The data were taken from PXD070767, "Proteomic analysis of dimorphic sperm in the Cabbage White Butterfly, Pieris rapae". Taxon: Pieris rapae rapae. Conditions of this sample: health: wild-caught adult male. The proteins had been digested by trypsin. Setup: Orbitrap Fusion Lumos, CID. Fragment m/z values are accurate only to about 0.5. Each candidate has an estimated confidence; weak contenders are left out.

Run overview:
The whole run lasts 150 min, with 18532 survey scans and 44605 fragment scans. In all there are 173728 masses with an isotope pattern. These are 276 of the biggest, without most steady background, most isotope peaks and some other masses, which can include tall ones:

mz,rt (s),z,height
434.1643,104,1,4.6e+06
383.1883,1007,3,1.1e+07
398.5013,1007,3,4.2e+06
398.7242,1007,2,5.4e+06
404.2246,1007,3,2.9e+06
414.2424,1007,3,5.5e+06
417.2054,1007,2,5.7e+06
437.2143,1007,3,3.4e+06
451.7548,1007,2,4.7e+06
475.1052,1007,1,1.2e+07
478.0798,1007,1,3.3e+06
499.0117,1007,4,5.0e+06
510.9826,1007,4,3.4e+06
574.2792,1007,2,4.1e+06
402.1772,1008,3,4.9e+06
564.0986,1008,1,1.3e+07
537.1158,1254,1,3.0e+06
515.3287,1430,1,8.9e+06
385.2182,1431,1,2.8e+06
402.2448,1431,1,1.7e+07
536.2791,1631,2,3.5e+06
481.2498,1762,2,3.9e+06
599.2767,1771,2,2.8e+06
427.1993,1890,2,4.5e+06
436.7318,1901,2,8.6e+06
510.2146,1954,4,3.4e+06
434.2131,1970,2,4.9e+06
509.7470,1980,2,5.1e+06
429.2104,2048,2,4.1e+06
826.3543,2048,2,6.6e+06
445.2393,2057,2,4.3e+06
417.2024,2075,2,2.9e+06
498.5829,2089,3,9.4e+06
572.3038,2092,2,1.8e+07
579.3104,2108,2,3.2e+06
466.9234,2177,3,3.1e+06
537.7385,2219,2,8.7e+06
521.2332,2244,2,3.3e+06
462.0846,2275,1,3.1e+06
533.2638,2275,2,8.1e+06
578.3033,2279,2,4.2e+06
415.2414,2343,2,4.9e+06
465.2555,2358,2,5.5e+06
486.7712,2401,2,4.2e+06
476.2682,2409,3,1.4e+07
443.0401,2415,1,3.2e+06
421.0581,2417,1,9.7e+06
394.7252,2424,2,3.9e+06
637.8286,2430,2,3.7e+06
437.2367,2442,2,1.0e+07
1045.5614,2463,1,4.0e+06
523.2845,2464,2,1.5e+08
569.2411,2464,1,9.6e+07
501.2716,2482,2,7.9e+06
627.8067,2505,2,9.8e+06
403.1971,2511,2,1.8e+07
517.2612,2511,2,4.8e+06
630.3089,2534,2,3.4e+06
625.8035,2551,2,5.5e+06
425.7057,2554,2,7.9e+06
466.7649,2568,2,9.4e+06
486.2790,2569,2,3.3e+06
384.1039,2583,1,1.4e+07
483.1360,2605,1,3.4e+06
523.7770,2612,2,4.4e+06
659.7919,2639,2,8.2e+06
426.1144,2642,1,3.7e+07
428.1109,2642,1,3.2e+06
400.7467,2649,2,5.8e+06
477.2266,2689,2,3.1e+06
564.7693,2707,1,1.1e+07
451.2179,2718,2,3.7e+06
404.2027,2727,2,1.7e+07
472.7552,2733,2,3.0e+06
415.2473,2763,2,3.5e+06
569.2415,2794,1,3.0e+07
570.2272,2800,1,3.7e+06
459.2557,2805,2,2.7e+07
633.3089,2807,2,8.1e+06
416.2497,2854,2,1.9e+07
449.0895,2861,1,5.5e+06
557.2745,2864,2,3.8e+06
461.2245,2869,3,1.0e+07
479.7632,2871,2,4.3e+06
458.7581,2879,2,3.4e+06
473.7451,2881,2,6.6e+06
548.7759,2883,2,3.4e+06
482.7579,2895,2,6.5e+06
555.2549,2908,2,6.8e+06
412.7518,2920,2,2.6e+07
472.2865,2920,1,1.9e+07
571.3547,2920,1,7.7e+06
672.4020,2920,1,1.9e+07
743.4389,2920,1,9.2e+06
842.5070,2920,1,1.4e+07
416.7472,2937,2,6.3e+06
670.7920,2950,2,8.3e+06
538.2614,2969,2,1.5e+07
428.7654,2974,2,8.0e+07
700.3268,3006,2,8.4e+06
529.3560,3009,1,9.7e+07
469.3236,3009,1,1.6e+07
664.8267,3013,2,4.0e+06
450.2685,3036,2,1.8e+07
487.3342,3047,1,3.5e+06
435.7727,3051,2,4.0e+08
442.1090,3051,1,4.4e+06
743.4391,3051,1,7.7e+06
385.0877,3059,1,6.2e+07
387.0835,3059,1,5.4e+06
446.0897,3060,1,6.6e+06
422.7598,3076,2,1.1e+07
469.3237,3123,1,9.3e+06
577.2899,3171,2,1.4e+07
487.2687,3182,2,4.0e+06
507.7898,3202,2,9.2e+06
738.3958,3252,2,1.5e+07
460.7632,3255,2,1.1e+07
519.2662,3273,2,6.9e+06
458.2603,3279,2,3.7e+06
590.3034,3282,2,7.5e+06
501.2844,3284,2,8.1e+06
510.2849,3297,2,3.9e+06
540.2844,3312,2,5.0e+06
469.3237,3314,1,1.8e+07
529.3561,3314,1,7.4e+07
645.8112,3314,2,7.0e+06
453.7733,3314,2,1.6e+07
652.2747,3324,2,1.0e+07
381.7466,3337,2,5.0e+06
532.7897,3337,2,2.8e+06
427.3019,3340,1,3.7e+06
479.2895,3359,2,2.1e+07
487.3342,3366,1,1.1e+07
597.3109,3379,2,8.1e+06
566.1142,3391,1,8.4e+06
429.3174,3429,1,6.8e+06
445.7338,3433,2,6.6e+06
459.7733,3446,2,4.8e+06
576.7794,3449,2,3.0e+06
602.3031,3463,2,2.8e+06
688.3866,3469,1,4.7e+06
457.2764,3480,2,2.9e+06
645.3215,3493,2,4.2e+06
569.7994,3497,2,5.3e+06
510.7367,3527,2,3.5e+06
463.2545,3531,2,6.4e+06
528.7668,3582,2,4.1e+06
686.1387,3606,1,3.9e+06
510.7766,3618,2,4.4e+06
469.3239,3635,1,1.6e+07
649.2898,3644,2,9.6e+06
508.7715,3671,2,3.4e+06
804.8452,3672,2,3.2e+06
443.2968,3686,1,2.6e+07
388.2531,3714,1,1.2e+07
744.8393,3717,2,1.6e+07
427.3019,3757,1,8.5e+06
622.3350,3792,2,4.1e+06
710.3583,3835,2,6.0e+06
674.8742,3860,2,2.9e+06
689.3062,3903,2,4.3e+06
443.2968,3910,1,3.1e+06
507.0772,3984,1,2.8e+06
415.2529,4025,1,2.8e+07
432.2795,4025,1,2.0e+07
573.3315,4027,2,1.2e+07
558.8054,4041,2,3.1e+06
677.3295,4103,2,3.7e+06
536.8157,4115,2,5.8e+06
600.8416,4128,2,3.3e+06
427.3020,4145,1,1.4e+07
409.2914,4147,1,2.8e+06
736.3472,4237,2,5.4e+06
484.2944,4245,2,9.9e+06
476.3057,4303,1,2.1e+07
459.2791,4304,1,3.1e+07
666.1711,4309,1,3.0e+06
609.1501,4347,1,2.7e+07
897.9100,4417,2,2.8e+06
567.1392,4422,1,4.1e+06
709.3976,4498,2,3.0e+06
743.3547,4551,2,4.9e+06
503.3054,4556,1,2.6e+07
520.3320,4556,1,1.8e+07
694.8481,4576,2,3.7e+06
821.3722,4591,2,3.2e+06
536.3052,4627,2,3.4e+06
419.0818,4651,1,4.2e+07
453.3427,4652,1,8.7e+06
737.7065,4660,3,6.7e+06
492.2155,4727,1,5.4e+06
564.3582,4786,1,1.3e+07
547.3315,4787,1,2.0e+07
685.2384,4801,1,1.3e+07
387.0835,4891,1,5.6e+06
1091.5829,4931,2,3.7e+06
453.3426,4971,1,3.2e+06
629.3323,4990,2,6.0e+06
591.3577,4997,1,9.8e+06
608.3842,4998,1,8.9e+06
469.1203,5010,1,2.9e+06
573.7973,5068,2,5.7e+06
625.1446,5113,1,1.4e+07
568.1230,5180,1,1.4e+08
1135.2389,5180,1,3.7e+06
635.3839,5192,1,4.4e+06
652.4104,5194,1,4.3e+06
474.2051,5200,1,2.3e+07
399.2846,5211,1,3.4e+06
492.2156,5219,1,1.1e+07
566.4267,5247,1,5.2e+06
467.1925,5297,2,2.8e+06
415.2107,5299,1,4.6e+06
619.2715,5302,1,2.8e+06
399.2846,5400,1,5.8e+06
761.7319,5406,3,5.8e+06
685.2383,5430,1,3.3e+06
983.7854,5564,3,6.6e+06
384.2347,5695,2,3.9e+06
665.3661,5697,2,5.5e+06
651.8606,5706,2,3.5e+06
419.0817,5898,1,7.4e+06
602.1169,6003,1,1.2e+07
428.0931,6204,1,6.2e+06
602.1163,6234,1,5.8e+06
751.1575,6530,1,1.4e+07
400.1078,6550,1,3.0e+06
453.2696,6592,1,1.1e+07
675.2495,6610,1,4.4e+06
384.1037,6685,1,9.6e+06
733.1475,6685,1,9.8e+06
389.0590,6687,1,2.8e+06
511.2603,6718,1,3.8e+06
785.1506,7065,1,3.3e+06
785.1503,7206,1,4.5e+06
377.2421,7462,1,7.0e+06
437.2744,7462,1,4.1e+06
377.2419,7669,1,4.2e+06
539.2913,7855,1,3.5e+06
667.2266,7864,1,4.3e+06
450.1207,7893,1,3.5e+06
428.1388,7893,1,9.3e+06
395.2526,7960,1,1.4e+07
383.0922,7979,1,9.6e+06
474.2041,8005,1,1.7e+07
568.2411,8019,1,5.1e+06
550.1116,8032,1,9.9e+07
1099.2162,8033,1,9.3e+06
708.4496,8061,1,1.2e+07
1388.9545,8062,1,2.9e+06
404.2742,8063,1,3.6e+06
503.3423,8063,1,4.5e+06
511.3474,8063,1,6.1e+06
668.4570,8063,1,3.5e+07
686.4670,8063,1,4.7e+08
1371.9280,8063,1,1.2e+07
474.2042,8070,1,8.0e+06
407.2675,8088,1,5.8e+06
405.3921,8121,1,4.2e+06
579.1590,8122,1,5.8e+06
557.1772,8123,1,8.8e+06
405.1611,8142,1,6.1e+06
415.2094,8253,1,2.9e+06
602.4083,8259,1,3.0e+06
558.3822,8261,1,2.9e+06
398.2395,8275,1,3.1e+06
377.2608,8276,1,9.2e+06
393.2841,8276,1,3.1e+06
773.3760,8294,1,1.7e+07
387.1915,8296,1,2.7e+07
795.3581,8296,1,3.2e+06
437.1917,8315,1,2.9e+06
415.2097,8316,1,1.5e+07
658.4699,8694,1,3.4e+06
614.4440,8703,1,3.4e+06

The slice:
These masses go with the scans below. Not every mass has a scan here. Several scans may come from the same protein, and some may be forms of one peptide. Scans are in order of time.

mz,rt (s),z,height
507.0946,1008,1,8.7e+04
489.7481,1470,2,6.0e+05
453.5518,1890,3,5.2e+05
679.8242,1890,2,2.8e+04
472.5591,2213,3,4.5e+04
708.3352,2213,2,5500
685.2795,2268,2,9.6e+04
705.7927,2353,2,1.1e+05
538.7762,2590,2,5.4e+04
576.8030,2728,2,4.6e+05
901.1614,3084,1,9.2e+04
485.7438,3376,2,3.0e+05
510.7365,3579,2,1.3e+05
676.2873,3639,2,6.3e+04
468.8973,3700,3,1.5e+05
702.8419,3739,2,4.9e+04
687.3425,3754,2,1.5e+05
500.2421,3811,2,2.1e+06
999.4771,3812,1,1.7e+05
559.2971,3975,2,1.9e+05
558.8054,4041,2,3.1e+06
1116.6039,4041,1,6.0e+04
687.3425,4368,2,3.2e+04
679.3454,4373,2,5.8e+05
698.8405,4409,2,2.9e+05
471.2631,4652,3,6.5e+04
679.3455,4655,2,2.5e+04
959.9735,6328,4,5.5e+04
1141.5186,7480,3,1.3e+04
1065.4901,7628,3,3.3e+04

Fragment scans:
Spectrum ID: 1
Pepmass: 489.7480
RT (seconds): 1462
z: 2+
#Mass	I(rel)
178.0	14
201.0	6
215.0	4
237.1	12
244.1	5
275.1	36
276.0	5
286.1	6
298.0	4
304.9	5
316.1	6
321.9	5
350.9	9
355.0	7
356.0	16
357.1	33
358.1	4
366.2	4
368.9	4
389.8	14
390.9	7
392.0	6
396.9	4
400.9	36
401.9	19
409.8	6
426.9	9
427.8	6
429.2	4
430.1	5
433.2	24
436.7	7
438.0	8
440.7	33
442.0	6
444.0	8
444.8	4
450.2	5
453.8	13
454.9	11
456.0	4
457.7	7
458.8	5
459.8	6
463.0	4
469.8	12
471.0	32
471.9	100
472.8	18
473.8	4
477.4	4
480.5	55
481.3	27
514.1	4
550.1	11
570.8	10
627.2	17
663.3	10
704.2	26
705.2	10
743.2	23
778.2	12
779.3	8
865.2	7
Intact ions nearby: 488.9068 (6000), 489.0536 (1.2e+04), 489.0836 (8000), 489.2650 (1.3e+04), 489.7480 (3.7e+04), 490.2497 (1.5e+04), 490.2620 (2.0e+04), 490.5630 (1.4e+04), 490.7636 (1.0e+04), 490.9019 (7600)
Best hit: LSDIC(+57.02)DKK (confidence 99%)
Source protein: Seminal fluid protein, trypsin-like serine protease domain (A0A220K8M8, Pieris rapae)
Fragment matches: 201.0 is b2, 275.1 is y2, 298.0 is b3-H2O, 316.1 is b3, 389.8 is y6²⁺, 429.2 is b4, 433.2 is y7²⁺, 480.5 is prec-H2O²⁺, 550.1 is y4, 663.3 is y5, 704.2 is b6, 705.2 is b6 M+1, 778.2 is y6, 779.3 is y6 M+1, 865.2 is y7

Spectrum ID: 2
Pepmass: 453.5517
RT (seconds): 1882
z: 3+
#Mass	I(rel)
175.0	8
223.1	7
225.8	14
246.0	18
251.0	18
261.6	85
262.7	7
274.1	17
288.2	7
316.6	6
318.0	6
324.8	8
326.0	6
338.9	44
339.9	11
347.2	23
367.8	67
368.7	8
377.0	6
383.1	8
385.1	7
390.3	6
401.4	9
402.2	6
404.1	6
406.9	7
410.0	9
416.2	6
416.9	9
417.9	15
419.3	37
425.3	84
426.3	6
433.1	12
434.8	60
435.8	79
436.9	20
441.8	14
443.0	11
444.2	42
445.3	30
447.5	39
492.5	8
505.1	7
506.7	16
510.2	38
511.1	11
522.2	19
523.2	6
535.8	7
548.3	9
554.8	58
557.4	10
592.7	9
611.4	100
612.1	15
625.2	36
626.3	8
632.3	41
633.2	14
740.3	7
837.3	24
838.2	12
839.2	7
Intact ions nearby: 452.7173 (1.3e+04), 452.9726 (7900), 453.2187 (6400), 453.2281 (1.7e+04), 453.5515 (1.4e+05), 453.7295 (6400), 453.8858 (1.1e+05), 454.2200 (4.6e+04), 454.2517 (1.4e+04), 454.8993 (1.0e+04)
Best hit: HLRDPDDYTAR (confidence 99%)
Source protein: Seminal fluid protein, trypsin-like serine protease domain (A0A220K8M8, Pieris rapae)
Fragment matches: 175.0 is y1, 223.1 is a2, 246.0 is y2, 251.0 is b2, 261.6 is b4²⁺, 347.2 is y3, 367.8 is b6²⁺, 416.2 is b7-H2O²⁺, 419.3 is y7²⁺, 425.3 is b7²⁺, 447.5 is prec-H2O³⁺, 505.1 is b4-NH3, 506.7 is b8²⁺, 510.2 is y4, 511.1 is y4 M+1, 522.2 is b4, 523.2 is b4 M+1, 548.3 is b9-H2O²⁺, 554.8 is y9²⁺, 557.4 is b9²⁺, 592.7 is b10²⁺, 611.4 is y10²⁺, 625.2 is y5, 626.3 is y5 M+1, 740.3 is y6, 837.3 is y7, 838.2 is y7 M+1

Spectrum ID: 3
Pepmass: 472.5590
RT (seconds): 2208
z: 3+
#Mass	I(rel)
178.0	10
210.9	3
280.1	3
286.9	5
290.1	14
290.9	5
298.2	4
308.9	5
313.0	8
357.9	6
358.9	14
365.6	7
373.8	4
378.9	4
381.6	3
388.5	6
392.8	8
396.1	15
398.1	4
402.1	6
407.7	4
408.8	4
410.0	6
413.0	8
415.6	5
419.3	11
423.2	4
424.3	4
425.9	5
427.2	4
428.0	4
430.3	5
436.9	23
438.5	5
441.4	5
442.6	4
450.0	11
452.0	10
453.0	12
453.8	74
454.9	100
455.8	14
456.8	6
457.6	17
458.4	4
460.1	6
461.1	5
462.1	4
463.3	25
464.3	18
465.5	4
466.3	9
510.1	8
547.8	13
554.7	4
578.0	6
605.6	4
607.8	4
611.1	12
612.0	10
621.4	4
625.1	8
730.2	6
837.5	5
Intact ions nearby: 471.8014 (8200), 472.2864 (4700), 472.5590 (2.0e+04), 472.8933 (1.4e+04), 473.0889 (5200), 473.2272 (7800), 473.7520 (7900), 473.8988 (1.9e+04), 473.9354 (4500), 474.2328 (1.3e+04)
Against scan 2, the neutral mass is about 57.02 Da heavier. Shared peaks include scan 2's y4, y5, y7²⁺, y9²⁺ and y10²⁺. Shifted by that mass, divided by the ion's charge: scan 2's b6²⁺ to 396.1, b7²⁺ to 453.8.
Best hit: (+57.02)-HLRDPDDYTAR (confidence 90%)
Source protein: Seminal fluid protein, trypsin-like serine protease domain (A0A220K8M8, Pieris rapae)
Fragment matches: 280.1 is a2, 290.1 is b2-H2O or b4²⁺, 396.1 is b6²⁺, 419.3 is y7²⁺, 453.8 is b7²⁺, 510.1 is y4, 554.7 is y9²⁺, 611.1 is y10²⁺, 625.1 is y5

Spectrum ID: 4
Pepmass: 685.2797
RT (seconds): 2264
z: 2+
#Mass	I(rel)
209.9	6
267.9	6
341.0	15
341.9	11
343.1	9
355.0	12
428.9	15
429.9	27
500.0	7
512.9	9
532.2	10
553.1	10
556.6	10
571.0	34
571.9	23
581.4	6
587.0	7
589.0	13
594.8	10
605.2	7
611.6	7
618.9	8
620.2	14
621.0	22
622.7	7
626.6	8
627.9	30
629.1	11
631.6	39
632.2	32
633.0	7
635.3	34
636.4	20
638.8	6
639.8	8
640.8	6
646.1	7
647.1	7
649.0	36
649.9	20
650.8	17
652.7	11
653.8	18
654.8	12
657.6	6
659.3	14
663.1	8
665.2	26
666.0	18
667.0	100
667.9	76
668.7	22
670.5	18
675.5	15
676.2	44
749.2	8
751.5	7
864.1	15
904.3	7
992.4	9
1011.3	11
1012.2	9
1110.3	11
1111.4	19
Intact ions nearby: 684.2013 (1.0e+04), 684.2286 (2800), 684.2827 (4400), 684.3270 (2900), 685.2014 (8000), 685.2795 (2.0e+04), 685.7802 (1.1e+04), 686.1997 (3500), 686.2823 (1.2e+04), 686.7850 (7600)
Best hit: VC(+57.02)VM(+15.99)DNEQC(+57.02)AK (confidence 90%)
Source protein: Seminal fluid protein, trypsin-like serine protease domain (A0A220K8M8, Pieris rapae)
Fragment matches: 341.0 is b3-H2O, 621.0 is b5, 626.6 is y10-H2O²⁺, 635.3 is y5, 676.2 is prec-H2O²⁺, 749.2 is y6, 864.1 is y7 or b7, 1011.3 is y8, 1012.2 is y8 M+1, 1110.3 is y9

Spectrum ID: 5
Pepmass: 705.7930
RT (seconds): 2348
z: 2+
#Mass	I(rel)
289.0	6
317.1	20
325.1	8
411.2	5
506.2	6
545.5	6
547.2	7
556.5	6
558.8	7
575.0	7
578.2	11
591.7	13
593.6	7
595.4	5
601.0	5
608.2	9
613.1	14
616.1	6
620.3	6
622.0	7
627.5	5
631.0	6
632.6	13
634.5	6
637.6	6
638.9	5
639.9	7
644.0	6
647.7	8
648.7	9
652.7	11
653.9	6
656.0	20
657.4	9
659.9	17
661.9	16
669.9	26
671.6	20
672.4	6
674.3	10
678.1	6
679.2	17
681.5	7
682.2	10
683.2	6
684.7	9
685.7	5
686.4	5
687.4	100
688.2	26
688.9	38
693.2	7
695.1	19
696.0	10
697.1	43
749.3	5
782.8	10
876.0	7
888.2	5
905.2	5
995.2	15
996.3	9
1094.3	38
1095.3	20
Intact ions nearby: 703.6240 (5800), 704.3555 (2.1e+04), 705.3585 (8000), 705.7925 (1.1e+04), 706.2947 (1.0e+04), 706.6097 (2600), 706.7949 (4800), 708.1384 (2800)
Best hit: (+57.02)-VC(+57.02)VMDNEQC(+57.02)AK (confidence 85%)
Source protein: Seminal fluid protein, trypsin-like serine protease domain (A0A220K8M8, Pieris rapae)
Fragment matches: 289.0 is a2, 317.1 is b2, 506.2 is y4, 547.2 is b4, 644.0 is b5-H2O, 661.9 is b5, 749.3 is y6, 888.2 is b7-NH3, 905.2 is b7, 995.2 is y8, 996.3 is y8 M+1, 1094.3 is y9, 1095.3 is y9 M+1

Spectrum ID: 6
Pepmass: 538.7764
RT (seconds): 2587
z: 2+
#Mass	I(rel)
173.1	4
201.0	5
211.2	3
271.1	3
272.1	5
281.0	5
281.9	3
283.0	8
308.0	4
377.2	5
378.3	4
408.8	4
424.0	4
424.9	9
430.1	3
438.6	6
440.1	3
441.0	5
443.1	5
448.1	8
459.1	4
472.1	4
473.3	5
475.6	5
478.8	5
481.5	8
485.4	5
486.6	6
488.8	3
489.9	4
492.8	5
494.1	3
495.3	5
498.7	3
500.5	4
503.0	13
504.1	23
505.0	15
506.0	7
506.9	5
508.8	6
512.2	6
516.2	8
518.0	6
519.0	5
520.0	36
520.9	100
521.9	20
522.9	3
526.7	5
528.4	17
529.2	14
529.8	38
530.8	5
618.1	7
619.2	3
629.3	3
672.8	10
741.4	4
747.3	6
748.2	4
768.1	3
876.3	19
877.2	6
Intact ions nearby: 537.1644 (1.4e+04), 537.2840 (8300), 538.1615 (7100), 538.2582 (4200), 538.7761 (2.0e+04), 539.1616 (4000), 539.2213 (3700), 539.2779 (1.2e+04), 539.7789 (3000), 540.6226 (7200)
Best hit: SLEEGIATEK (confidence 99%)
Source protein: ATP synthase subunit b (A0A220K8M5, Pieris rapae)
Fragment matches: 173.1 is a2, 201.0 is b2, 377.2 is y3, 448.1 is y4, 459.1 is b4, 516.2 is b5, 529.8 is prec-H2O²⁺, 629.3 is b6, 747.3 is y7, 876.3 is y8, 877.2 is y8 M+1

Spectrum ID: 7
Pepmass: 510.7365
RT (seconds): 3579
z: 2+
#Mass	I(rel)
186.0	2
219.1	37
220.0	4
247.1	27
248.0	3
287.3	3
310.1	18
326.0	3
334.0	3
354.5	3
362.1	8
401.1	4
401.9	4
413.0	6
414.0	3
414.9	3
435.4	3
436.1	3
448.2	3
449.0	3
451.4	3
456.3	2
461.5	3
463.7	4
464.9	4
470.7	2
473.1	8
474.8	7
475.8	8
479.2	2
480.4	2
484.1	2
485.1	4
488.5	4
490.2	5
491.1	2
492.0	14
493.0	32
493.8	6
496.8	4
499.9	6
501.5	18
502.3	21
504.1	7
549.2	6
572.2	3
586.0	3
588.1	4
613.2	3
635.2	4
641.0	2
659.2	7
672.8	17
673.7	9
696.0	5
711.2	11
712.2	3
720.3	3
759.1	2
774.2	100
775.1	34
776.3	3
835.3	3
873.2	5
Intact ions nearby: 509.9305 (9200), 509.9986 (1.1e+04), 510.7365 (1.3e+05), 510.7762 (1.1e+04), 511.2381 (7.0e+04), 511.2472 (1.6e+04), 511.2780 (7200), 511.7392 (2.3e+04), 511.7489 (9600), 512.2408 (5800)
Best hit: FVDSFDYK (confidence 95%)
Source protein: Seminal fluid protein, trypsin-like serine protease domain (A0A220K8M8, Pieris rapae)
Fragment matches: 219.1 is a2, 247.1 is b2, 310.1 is y2, 362.1 is b3, 501.5 is prec-H2O²⁺, 572.2 is y4, 659.2 is y5, 711.2 is b6, 712.2 is b6 M+1, 774.2 is y6, 775.1 is y6 M+1

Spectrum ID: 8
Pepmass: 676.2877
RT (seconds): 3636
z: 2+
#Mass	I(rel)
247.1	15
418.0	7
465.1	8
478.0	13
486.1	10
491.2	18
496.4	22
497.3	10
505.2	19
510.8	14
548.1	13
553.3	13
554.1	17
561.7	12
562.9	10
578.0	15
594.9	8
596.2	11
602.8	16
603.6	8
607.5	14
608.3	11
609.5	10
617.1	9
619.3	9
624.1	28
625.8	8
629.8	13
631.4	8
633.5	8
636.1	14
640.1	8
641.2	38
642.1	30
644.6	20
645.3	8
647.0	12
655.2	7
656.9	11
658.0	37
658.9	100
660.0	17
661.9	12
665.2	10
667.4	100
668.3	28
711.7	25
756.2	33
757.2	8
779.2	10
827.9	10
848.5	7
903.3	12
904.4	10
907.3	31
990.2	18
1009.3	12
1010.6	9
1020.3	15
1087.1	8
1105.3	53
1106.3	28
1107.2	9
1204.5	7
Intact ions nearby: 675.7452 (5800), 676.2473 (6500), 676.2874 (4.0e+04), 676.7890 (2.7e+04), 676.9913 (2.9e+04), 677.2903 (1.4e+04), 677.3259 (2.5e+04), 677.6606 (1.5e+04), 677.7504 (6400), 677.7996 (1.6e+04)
Compared with scan 7, this peptide measures about 331.10 Da heavier. The peaks in common include that scan's b2. Moved by the same mass: that scan's y2 to 641.2 (y5 here), y4 to 903.3 (y7 here), y5 to 990.2 (y8 here), y6 to 1105.3 (y9 here).
Best hit: FVDSFDYKSDE (confidence 99%)
Source protein: Seminal fluid protein, trypsin-like serine protease domain (A0A220K8M8, Pieris rapae)
Fragment matches: 247.1 is b2, 478.0 is y4, 553.3 is y9²⁺, 596.2 is b5, 602.8 is y10²⁺ or b10²⁺, 641.2 is y5, 667.4 is prec-H2O²⁺, 756.2 is y6, 757.2 is y6 M+1, 903.3 is y7, 990.2 is y8, 1105.3 is y9, 1106.3 is y9 M+1

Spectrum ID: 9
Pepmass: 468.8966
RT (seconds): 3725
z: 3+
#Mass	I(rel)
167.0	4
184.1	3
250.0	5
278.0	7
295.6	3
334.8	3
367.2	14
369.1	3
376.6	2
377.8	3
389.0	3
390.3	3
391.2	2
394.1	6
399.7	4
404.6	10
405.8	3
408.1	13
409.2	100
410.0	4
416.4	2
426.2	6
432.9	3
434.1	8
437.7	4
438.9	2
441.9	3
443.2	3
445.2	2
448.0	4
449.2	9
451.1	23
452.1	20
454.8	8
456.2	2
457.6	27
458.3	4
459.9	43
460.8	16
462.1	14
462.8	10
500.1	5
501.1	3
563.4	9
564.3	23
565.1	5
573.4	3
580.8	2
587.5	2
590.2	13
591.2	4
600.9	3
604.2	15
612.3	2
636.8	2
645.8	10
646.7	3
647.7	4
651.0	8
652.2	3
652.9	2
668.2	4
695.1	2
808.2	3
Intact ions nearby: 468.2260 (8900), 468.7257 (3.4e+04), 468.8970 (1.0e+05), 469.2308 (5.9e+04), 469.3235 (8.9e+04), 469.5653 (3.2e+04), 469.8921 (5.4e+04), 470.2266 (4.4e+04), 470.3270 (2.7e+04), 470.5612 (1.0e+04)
Best hit: NYKFDFQDSIK (confidence 99%)
Source protein: Seminal fluid protein, trypsin-like serine protease domain (A0A220K8M8, Pieris rapae)
Fragment matches: 250.0 is a2, 278.0 is b2, 295.6 is y5²⁺, 369.1 is y6²⁺, 408.1 is b6²⁺, 462.1 is y4, 564.3 is y9²⁺ or b9-H2O²⁺, 590.2 is y5, 591.2 is y5 M+1, 645.8 is y10²⁺, 668.2 is b5

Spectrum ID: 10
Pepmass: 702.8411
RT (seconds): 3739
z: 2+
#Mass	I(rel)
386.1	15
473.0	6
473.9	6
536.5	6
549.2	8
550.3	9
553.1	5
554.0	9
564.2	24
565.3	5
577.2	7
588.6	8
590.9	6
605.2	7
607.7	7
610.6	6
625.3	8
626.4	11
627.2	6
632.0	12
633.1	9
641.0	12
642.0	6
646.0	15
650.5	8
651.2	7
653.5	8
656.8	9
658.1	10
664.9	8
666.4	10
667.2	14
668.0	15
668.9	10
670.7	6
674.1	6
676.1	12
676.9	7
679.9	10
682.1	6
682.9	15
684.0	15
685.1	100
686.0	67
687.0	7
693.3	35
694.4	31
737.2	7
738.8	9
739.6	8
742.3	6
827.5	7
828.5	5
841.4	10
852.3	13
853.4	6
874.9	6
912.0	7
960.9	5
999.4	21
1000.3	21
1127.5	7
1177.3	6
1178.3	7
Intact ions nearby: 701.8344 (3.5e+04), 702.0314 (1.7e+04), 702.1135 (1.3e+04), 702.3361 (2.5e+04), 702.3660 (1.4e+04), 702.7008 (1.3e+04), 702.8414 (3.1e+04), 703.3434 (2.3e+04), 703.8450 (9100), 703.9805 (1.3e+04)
Best hit: NYKFDFQDSIK (confidence 98%)
Source protein: Seminal fluid protein, trypsin-like serine protease domain (A0A220K8M8, Pieris rapae)
Fragment matches: 553.1 is b4, 564.2 is y9²⁺ or b9-H2O²⁺, 646.0 is y10²⁺, 651.2 is b5-NH3, 737.2 is y6, 852.3 is y7, 853.4 is y7 M+1, 999.4 is y8

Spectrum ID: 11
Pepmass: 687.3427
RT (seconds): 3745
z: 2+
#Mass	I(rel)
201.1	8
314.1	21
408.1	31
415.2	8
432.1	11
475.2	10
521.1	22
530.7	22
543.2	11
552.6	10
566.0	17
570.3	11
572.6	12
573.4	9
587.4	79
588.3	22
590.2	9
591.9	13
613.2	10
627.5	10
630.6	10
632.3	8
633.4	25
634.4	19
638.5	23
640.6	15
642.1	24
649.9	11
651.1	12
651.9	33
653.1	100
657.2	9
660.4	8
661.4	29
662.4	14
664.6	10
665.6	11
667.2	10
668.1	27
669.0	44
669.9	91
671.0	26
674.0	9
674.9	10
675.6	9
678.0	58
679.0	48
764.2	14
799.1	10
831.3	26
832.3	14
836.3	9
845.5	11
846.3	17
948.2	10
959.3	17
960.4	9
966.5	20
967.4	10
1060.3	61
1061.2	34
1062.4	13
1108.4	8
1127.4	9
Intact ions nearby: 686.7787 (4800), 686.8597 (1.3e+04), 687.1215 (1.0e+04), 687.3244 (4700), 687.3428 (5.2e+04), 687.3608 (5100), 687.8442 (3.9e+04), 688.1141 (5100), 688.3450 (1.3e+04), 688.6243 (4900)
Best hit: SIITQYM(+15.99)IC(+57.02)TK (confidence 99%)
Source protein: Seminal fluid protein, trypsin-like serine protease domain (A0A220K8M8, Pieris rapae)
Fragment matches: 201.1 is b2, 314.1 is b3, 408.1 is y3, 415.2 is b4, 521.1 is y4, 530.7 is y8²⁺, 543.2 is b5, 587.4 is y9²⁺, 668.1 is y5, 678.0 is prec-H2O²⁺, 831.3 is y6, 832.3 is y6 M+1, 836.3 is b7-NH3, 959.3 is y7, 960.4 is y7 M+1, 966.5 is b8, 967.4 is b8 M+1, 1060.3 is y8, 1061.2 is y8 M+1, 1108.4 is b9-H2O

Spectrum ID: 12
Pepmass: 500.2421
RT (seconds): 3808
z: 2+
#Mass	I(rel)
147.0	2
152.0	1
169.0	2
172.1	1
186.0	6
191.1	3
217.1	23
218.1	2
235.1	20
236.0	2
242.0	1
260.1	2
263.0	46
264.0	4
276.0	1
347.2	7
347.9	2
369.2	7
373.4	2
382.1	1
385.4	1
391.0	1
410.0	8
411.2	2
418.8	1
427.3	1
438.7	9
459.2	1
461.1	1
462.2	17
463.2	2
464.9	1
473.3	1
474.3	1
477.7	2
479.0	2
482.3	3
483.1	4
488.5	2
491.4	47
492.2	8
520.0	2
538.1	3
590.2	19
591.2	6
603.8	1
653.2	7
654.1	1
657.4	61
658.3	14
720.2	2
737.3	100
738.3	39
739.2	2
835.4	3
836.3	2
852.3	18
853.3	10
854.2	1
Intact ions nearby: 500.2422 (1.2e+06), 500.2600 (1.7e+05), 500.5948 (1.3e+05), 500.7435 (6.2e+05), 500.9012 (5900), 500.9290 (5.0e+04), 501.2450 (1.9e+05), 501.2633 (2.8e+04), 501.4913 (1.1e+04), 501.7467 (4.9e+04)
Relative to scan 9, the neutral mass is about 405.20 Da lighter. Recurring here: scan 9's y4, y5 and y6²⁺. Shifted by that mass: that scan's b5 to 263.0 (b2 here).
Best hit: FDFQDSIK (confidence 99%)
Source protein: Seminal fluid protein, trypsin-like serine protease domain (A0A220K8M8, Pieris rapae)
Fragment matches: 235.1 is a2, 260.1 is y2, 263.0 is b2, 347.2 is y3, 369.2 is y6²⁺, 410.0 is b3, 411.2 is b3 M+1, 462.2 is y4, 463.2 is y4 M+1, 491.4 is prec-H2O²⁺, 520.0 is b4-H2O, 538.1 is b4, 590.2 is y5, 591.2 is y5 M+1, 653.2 is b5, 654.1 is b5 M+1, 737.3 is y6, 738.3 is y6 M+1, 852.3 is y7

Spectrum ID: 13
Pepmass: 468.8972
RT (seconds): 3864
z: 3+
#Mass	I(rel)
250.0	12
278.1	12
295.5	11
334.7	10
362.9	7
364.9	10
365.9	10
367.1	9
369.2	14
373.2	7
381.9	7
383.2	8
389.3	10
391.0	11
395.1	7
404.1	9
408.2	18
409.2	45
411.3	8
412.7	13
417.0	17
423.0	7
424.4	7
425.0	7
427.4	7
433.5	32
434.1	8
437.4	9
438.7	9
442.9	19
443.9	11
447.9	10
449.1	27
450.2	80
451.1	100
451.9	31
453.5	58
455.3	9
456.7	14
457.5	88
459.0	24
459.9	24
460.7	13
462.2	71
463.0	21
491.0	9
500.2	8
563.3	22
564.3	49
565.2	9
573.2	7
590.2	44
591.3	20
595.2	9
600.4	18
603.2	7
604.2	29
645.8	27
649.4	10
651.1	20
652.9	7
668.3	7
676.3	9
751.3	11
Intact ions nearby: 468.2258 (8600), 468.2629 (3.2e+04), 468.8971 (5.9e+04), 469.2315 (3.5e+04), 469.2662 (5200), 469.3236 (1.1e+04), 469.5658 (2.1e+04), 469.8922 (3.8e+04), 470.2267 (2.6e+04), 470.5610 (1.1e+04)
Same precursor as scan 9, but 2 min later. Shared peaks include that scan's b2, b5, b6²⁺, y4, y5, y6²⁺ and y10²⁺.
Best hit: NYKFDFQDSIK (confidence 99%)
Source protein: Seminal fluid protein, trypsin-like serine protease domain (A0A220K8M8, Pieris rapae)
Fragment matches: 278.1 is b2, 334.7 is b5²⁺, 369.2 is y6²⁺, 408.2 is b6²⁺, 462.2 is y4, 500.2 is y8²⁺, 564.3 is y9²⁺, 590.2 is y5, 591.3 is y5 M+1, 645.8 is y10²⁺, 668.3 is b5

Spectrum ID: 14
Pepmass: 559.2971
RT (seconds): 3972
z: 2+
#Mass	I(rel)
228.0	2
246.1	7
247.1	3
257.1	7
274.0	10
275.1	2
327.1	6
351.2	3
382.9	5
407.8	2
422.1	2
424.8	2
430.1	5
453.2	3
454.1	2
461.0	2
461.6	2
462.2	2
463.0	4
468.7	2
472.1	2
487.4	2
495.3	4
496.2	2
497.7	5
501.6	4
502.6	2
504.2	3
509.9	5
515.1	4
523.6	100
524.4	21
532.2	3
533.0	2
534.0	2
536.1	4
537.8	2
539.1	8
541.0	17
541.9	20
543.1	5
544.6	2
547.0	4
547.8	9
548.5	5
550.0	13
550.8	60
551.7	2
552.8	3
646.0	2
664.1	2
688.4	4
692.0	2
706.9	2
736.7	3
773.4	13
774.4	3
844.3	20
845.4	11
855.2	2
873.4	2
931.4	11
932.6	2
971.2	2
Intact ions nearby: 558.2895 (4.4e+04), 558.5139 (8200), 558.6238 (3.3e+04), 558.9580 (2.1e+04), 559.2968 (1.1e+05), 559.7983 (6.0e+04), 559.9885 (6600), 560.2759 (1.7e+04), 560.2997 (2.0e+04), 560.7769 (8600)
Best hit: WSAN(+0.98)DIAIVK (confidence 95%)
Source protein: Seminal fluid protein, trypsin-like serine protease domain (A0A220K8M8, Pieris rapae)
Fragment matches: 228.0 is y2-H2O, 274.0 is b2, 327.1 is b3-H2O, 430.1 is y4, 550.0 is prec-H2O²⁺, 773.4 is y7, 774.4 is y7 M+1, 844.3 is y8, 845.4 is y8 M+1, 931.4 is y9, 932.6 is y9 M+1

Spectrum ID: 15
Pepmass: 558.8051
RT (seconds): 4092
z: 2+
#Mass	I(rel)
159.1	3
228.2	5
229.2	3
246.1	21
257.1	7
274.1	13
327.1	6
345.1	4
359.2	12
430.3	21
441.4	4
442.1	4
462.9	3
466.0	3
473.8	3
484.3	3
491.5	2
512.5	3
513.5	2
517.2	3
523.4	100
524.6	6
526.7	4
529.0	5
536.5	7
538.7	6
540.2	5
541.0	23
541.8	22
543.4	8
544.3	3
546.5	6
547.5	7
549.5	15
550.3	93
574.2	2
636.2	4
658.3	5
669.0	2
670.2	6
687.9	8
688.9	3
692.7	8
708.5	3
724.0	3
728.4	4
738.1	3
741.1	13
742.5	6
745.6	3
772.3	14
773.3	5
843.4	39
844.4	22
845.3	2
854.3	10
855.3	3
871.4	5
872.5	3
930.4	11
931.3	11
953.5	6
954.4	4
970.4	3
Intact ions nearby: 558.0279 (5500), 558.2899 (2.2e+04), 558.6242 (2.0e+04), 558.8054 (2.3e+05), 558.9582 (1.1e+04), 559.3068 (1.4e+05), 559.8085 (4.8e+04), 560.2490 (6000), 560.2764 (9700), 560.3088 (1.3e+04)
Best hit: WSANDIAIVK (confidence 99%)
Source protein: Seminal fluid protein, trypsin-like serine protease domain (A0A220K8M8, Pieris rapae)
Fragment matches: 228.2 is y2-H2O, 246.1 is y2 or a2, 274.1 is b2, 327.1 is b3-H2O, 345.1 is b3, 359.2 is y3, 430.3 is y4, 442.1 is b4-NH3, 543.4 is y5, 544.3 is y5 M+1, 549.5 is prec-H2O²⁺, 574.2 is b5, 658.3 is y6, 670.2 is b6-NH3, 772.3 is y7, 773.3 is y7 M+1, 843.4 is y8, 844.4 is y8 M+1, 854.3 is b8-NH3, 855.3 is b8-NH3 M+1, 871.4 is b8, 930.4 is y9, 953.5 is b9-NH3, 954.4 is b9-NH3 M+1, 970.4 is b9

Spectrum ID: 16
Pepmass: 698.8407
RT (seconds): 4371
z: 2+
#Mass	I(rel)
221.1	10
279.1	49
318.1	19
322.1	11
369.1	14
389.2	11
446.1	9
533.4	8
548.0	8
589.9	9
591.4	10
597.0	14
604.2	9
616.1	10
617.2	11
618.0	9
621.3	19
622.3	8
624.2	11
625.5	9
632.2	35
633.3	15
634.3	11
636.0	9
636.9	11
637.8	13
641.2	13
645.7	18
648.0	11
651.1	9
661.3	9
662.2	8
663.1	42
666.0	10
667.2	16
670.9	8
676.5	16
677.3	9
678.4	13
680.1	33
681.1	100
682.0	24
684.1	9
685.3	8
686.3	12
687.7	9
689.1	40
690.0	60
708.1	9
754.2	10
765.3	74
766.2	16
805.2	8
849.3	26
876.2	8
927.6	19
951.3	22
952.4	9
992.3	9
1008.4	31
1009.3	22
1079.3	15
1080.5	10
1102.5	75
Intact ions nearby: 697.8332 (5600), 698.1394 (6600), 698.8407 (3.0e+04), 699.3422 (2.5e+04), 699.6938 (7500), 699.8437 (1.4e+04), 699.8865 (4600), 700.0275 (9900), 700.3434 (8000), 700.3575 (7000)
Best hit: GFIAGWGSGNQFR (confidence 99%)
Source protein: Seminal fluid protein, trypsin-like serine protease domain (A0A220K8M8, Pieris rapae)
Fragment matches: 318.1 is b3, 322.1 is y2, 389.2 is b4, 446.1 is b5, 604.2 is y5-NH3 or a6, 621.3 is y5, 622.3 is y5 M+1, 632.2 is b6, 633.3 is b6 M+1, 661.3 is a7 or y12-H2O²⁺, 690.0 is prec-H2O²⁺, 708.1 is y6, 765.3 is y7, 766.2 is y7 M+1, 951.3 is y8, 952.4 is y8 M+1, 1008.4 is y9, 1009.3 is y9 M+1, 1079.3 is y10, 1080.5 is y10 M+1

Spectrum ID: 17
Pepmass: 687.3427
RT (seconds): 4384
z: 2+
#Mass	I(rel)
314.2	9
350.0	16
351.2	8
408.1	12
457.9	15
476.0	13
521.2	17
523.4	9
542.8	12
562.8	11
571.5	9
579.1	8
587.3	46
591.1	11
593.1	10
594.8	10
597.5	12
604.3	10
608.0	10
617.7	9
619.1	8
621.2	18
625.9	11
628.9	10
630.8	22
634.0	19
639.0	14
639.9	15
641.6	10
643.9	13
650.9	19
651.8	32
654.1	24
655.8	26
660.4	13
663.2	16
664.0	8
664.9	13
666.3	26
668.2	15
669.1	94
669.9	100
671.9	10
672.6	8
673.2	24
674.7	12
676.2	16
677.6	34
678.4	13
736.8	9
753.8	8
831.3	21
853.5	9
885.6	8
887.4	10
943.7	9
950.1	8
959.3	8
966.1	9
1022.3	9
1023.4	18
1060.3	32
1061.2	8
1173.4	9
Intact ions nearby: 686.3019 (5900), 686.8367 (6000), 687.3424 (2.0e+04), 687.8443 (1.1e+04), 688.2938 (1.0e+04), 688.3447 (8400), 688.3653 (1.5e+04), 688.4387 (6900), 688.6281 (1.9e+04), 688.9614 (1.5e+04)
Same precursor as scan 11, but 11 min later. The peaks in common include scan 11's b3, y3, y4, y5, y6, y7, y8 and y9²⁺.
Best hit: SIITQYM(+15.99)IC(+57.02)TK (confidence 99%)
Source protein: Seminal fluid protein, trypsin-like serine protease domain (A0A220K8M8, Pieris rapae)
Fragment matches: 314.2 is b3, 408.1 is y3, 521.2 is y4, 587.3 is y9²⁺, 643.9 is y10²⁺, 668.2 is y5, 831.3 is y6, 853.5 is b7, 959.3 is y7, 1060.3 is y8, 1061.2 is y8 M+1, 1173.4 is y9

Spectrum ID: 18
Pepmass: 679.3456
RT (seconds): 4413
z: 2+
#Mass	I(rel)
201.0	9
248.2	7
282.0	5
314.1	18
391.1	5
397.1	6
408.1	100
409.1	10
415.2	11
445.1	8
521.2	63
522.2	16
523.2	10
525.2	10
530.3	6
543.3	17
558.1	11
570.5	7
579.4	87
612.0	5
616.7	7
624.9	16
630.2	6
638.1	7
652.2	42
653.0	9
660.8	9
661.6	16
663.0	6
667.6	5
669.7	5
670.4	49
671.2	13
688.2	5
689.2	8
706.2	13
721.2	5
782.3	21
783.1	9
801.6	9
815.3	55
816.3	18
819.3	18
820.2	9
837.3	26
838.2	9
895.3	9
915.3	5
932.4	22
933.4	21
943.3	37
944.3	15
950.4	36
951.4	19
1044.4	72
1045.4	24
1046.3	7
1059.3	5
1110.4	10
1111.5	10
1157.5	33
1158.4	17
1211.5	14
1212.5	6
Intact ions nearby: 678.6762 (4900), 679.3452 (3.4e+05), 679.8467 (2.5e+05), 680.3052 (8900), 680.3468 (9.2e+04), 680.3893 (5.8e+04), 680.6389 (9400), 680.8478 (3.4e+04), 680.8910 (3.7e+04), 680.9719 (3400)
Against scan 11, this peptide measures about 15.99 Da lighter. The peaks in common include scan 11's b2, b3, b4, b5, y3 and y4. Shifted by that mass: that scan's b8 to 950.4, y5 to 652.2, y6 to 815.3, y7 to 943.3, y8 to 1044.4.
Best hit: SIITQYMIC(+57.02)TK (confidence 99%)
Source protein: Seminal fluid protein, trypsin-like serine protease domain (A0A220K8M8, Pieris rapae)
Fragment matches: 201.0 is b2, 248.2 is y2, 314.1 is b3, 391.1 is y3-NH3, 397.1 is b4-H2O, 408.1 is y3, 409.1 is y3 M+1, 415.2 is b4, 521.2 is y4, 522.2 is y4 M+1, 525.2 is b5-H2O, 543.3 is b5, 579.4 is y9²⁺, 652.2 is y5, 653.0 is y5 M+1, 670.4 is prec-H2O²⁺, 688.2 is b6-H2O, 689.2 is b6-NH3, 706.2 is b6, 815.3 is y6, 816.3 is y6 M+1, 819.3 is b7-H2O, 820.2 is b7-H2O M+1, 837.3 is b7, 838.2 is b7 M+1, 932.4 is b8-H2O, 943.3 is y7, 944.3 is y7 M+1, 950.4 is b8, 951.4 is b8 M+1, 1044.4 is y8, 1045.4 is y8 M+1, 1110.4 is b9, 1157.5 is y9, 1158.4 is y9 M+1, 1211.5 is b10, 1212.5 is b10 M+1

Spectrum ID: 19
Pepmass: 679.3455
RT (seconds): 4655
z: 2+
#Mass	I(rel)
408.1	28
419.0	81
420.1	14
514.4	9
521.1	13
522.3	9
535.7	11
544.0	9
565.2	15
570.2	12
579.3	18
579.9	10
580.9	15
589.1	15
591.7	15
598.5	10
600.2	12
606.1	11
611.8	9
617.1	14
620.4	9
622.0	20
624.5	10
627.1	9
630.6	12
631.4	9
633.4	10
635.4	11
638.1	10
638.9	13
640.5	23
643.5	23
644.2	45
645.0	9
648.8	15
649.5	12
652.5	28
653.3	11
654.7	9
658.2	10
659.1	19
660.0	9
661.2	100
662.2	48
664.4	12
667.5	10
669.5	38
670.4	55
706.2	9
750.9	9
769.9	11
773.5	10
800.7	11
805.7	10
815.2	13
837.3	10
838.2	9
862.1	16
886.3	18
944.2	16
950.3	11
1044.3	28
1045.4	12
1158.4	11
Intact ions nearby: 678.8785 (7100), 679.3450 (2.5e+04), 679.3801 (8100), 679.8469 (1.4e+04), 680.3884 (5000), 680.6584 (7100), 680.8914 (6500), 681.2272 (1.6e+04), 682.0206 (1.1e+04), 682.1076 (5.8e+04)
The same precursor as scan 18, but 4 min later. Recurring here: that scan's b6, b7, b8, y3, y4, y6 and y8.
Best hit: SIITQYMIC(+57.02)TK (confidence 99%)
Source protein: Seminal fluid protein, trypsin-like serine protease domain (A0A220K8M8, Pieris rapae)
Fragment matches: 408.1 is y3, 521.1 is y4, 670.4 is prec-H2O²⁺, 706.2 is b6, 815.2 is y6, 837.3 is b7, 950.3 is b8, 1044.3 is y8, 1045.4 is y8 M+1

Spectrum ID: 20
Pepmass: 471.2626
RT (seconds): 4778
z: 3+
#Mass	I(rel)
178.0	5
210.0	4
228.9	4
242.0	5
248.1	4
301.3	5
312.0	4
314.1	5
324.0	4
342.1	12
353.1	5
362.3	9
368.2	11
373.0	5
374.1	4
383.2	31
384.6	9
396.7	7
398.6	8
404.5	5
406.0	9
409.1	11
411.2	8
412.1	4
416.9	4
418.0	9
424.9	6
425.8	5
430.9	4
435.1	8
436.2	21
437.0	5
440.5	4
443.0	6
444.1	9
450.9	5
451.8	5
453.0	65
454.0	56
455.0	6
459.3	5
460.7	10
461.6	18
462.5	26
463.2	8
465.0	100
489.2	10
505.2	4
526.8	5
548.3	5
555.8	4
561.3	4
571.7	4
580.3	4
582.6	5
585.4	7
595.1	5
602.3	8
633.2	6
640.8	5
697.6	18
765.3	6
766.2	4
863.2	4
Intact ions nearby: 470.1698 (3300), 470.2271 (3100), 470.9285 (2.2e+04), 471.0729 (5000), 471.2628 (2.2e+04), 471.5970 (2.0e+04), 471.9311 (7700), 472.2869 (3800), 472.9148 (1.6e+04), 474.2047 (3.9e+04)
Best hit: RPYMVYLQLTK (confidence 98%)
Source protein: Seminal fluid protein, trypsin-like serine protease domain (A0A220K8M8, Pieris rapae)
Fragment matches: 248.1 is y2, 383.2 is y6²⁺, 406.0 is b6²⁺, 462.5 is b7²⁺, 489.2 is y4, 548.3 is b4, 602.3 is y5

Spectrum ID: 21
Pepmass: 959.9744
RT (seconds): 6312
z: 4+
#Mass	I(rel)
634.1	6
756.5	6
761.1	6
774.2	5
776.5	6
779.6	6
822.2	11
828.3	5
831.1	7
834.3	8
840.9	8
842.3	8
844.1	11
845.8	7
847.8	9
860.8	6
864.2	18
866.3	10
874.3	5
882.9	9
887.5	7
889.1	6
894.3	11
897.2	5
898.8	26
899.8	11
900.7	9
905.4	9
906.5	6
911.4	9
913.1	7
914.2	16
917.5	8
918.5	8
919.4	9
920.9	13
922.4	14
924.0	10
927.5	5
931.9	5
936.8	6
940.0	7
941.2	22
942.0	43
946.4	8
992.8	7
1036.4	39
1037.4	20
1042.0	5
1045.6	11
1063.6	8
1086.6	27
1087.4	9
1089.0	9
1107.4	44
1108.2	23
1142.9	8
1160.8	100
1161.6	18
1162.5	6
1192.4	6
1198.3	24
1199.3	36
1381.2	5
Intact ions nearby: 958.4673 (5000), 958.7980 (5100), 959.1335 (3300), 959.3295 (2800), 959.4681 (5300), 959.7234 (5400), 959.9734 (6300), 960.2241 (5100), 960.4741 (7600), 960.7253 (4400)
Best hit: GWLC(+57.02)GGVIVHPLYVLTSAAC(+57.02)VEDADHFYIVSGTTK with an M+1 precursor (confidence 70%)
Source protein: Seminal fluid protein, trypsin-like serine protease domain (A0A220K8M8, Pieris rapae), if the peptide is right
Fragment matches: 776.5 is b14²⁺, 1036.4 is y19²⁺ or y28³⁺, 1086.6 is y20²⁺, 1107.4 is y31³⁺, 1160.8 is y32³⁺

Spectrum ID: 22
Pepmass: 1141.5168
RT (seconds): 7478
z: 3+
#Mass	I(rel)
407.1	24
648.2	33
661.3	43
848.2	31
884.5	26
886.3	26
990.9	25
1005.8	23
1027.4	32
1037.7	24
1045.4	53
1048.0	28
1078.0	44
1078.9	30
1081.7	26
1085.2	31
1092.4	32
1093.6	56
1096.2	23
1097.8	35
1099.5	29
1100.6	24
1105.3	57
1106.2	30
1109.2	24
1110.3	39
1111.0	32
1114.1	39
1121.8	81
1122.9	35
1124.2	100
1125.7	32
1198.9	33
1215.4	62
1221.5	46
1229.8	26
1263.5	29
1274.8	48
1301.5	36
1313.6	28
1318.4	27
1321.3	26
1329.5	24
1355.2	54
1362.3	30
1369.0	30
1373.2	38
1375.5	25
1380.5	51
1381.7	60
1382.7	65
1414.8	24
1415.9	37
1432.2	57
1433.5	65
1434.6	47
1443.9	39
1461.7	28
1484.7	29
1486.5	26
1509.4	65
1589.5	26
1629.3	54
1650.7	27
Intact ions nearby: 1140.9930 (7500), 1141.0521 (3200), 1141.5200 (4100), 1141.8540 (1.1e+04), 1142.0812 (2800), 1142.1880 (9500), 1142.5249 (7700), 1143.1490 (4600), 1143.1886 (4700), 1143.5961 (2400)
Best hit: LADDFVPELVETLSSQMNPDQVC(+57.02)SVAGLC(+57.02)NN (confidence 85%)
Source protein: Pulmonary surfactant-associated protein B (PIBRA_LOCUS6120, A0A9P0XAV3, Pieris brassicae)
Fragment matches: 407.1 is y3, 648.2 is y6, 661.3 is b6, 1093.6 is y10, 1099.5 is b10, 1100.6 is b10 M+1, 1215.4 is b22²⁺, 1221.5 is y11, 1318.4 is y12-H2O, 1329.5 is b12, 1414.8 is b26-H2O²⁺ or a13, 1433.5 is y13, 1434.6 is y13 M+1

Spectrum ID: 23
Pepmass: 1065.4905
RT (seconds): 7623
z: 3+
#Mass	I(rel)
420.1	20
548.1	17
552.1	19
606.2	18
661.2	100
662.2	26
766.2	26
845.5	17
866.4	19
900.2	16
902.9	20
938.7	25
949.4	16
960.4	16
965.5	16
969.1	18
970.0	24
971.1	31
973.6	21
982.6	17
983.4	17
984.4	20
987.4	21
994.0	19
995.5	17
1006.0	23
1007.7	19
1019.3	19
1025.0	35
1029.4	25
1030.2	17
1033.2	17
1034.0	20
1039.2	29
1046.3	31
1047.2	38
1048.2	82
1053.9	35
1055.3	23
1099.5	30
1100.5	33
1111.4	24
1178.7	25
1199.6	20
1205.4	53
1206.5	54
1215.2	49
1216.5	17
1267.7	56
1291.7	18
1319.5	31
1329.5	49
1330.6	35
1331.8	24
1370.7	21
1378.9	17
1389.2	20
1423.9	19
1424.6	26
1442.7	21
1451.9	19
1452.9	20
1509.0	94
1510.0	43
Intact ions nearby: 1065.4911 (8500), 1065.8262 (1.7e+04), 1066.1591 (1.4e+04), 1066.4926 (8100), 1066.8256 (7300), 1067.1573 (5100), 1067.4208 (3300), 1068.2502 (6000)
Compared with scan 22, the neutral mass is about 228.08 Da lighter. Recurring here: scan 22's b6, b10, b12 and b22²⁺. Moved by the same mass: scan 22's y6 to 420.1 (y4 here), y13 to 1205.4 (y11 here).
Best hit: LADDFVPELVETLSSQMNPDQVC(+57.02)SVAGLC(+57.02) (confidence 90%)
Source protein: Pulmonary surfactant-associated protein B (PIBRA_LOCUS6120, A0A9P0XAV3, Pieris brassicae)
Fragment matches: 420.1 is y4, 606.2 is y6, 661.2 is b6, 662.2 is b6 M+1, 766.2 is y7, 938.7 is b17²⁺, 995.5 is b18²⁺, 1099.5 is b10, 1205.4 is y11, 1215.2 is b22²⁺, 1319.5 is y12, 1329.5 is b12, 1330.6 is b12 M+1, 1423.9 is b26²⁺, 1424.6 is b13-H2O, 1442.7 is b13, 1509.0 is b28²⁺

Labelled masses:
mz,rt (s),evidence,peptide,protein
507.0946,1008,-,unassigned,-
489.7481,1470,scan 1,LSDIC(+57.02)DKK,"Seminal fluid protein, trypsin-like serine protease domain (A0A220K8M8)"
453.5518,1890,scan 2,HLRDPDDYTAR,"Seminal fluid protein, trypsin-like serine protease domain (A0A220K8M8)"
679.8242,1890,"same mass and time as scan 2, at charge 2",HLRDPDDYTAR,"Seminal fluid protein, trypsin-like serine protease domain (A0A220K8M8)"
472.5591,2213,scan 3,(+57.02)-HLRDPDDYTAR,"Seminal fluid protein, trypsin-like serine protease domain (A0A220K8M8)"
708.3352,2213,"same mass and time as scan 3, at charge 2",(+57.02)-HLRDPDDYTAR,"Seminal fluid protein, trypsin-like serine protease domain (A0A220K8M8)"
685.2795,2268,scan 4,VC(+57.02)VM(+15.99)DNEQC(+57.02)AK,"Seminal fluid protein, trypsin-like serine protease domain (A0A220K8M8)"
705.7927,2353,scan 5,(+57.02)-VC(+57.02)VMDNEQC(+57.02)AK,"Seminal fluid protein, trypsin-like serine protease domain (A0A220K8M8)"
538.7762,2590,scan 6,SLEEGIATEK,ATP synthase subunit b (A0A220K8M5)
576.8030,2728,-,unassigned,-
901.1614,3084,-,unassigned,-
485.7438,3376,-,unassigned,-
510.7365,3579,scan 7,FVDSFDYK,"Seminal fluid protein, trypsin-like serine protease domain (A0A220K8M8)"
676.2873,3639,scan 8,FVDSFDYKSDE,"Seminal fluid protein, trypsin-like serine protease domain (A0A220K8M8)"
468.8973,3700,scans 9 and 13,NYKFDFQDSIK,"Seminal fluid protein, trypsin-like serine protease domain (A0A220K8M8)"
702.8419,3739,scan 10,NYKFDFQDSIK,"Seminal fluid protein, trypsin-like serine protease domain (A0A220K8M8)"
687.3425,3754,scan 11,SIITQYM(+15.99)IC(+57.02)TK,"Seminal fluid protein, trypsin-like serine protease domain (A0A220K8M8)"
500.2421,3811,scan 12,FDFQDSIK,"Seminal fluid protein, trypsin-like serine protease domain (A0A220K8M8)"
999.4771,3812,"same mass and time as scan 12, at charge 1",FDFQDSIK,"Seminal fluid protein, trypsin-like serine protease domain (A0A220K8M8)"
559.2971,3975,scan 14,WSAN(+0.98)DIAIVK,"Seminal fluid protein, trypsin-like serine protease domain (A0A220K8M8)"
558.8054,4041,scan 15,WSANDIAIVK,"Seminal fluid protein, trypsin-like serine protease domain (A0A220K8M8)"
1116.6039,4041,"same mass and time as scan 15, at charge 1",WSANDIAIVK,"Seminal fluid protein, trypsin-like serine protease domain (A0A220K8M8)"
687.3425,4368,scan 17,SIITQYM(+15.99)IC(+57.02)TK,"Seminal fluid protein, trypsin-like serine protease domain (A0A220K8M8)"
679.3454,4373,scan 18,SIITQYMIC(+57.02)TK,"Seminal fluid protein, trypsin-like serine protease domain (A0A220K8M8)"
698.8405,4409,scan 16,GFIAGWGSGNQFR,"Seminal fluid protein, trypsin-like serine protease domain (A0A220K8M8)"
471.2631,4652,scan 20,RPYMVYLQLTK,"Seminal fluid protein, trypsin-like serine protease domain (A0A220K8M8)"
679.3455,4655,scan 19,SIITQYMIC(+57.02)TK,"Seminal fluid protein, trypsin-like serine protease domain (A0A220K8M8)"
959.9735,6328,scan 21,GWLC(+57.02)GGVIVHPLYVLTSAAC(+57.02)VEDADHFYIVSGTTK with an M+1 precursor (uncertain),"Seminal fluid protein, trypsin-like serine protease domain (A0A220K8M8), if the peptide is right"
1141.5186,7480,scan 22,LADDFVPELVETLSSQMNPDQVC(+57.02)SVAGLC(+57.02)NN,Pulmonary surfactant-associated protein B (A0A9P0XAV3)
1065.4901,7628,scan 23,LADDFVPELVETLSSQMNPDQVC(+57.02)SVAGLC(+57.02),Pulmonary surfactant-associated protein B (A0A9P0XAV3)

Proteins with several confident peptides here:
- Scans 1, 2, 3, 4, 5, 7, 8, 9, 10, 11, 12, 13, 14, 15, 16, 17, 18, 19 and 20: 11 peptides of Seminal fluid protein, trypsin-like serine protease domain (A0A220K8M8, Pieris rapae). These scans cover residues 83-93, 138-148, 165-185, 222-234, 257-267, 275-285, 291-298 and 327-337 of its 538 residues. Scan 21 may belong here too.
- Scans 22 and 23: 2 peptides of Pulmonary surfactant-associated protein B (PIBRA_LOCUS6120, A0A9P0XAV3, Pieris brassicae). These scans cover residues 260-290 of its 948 residues.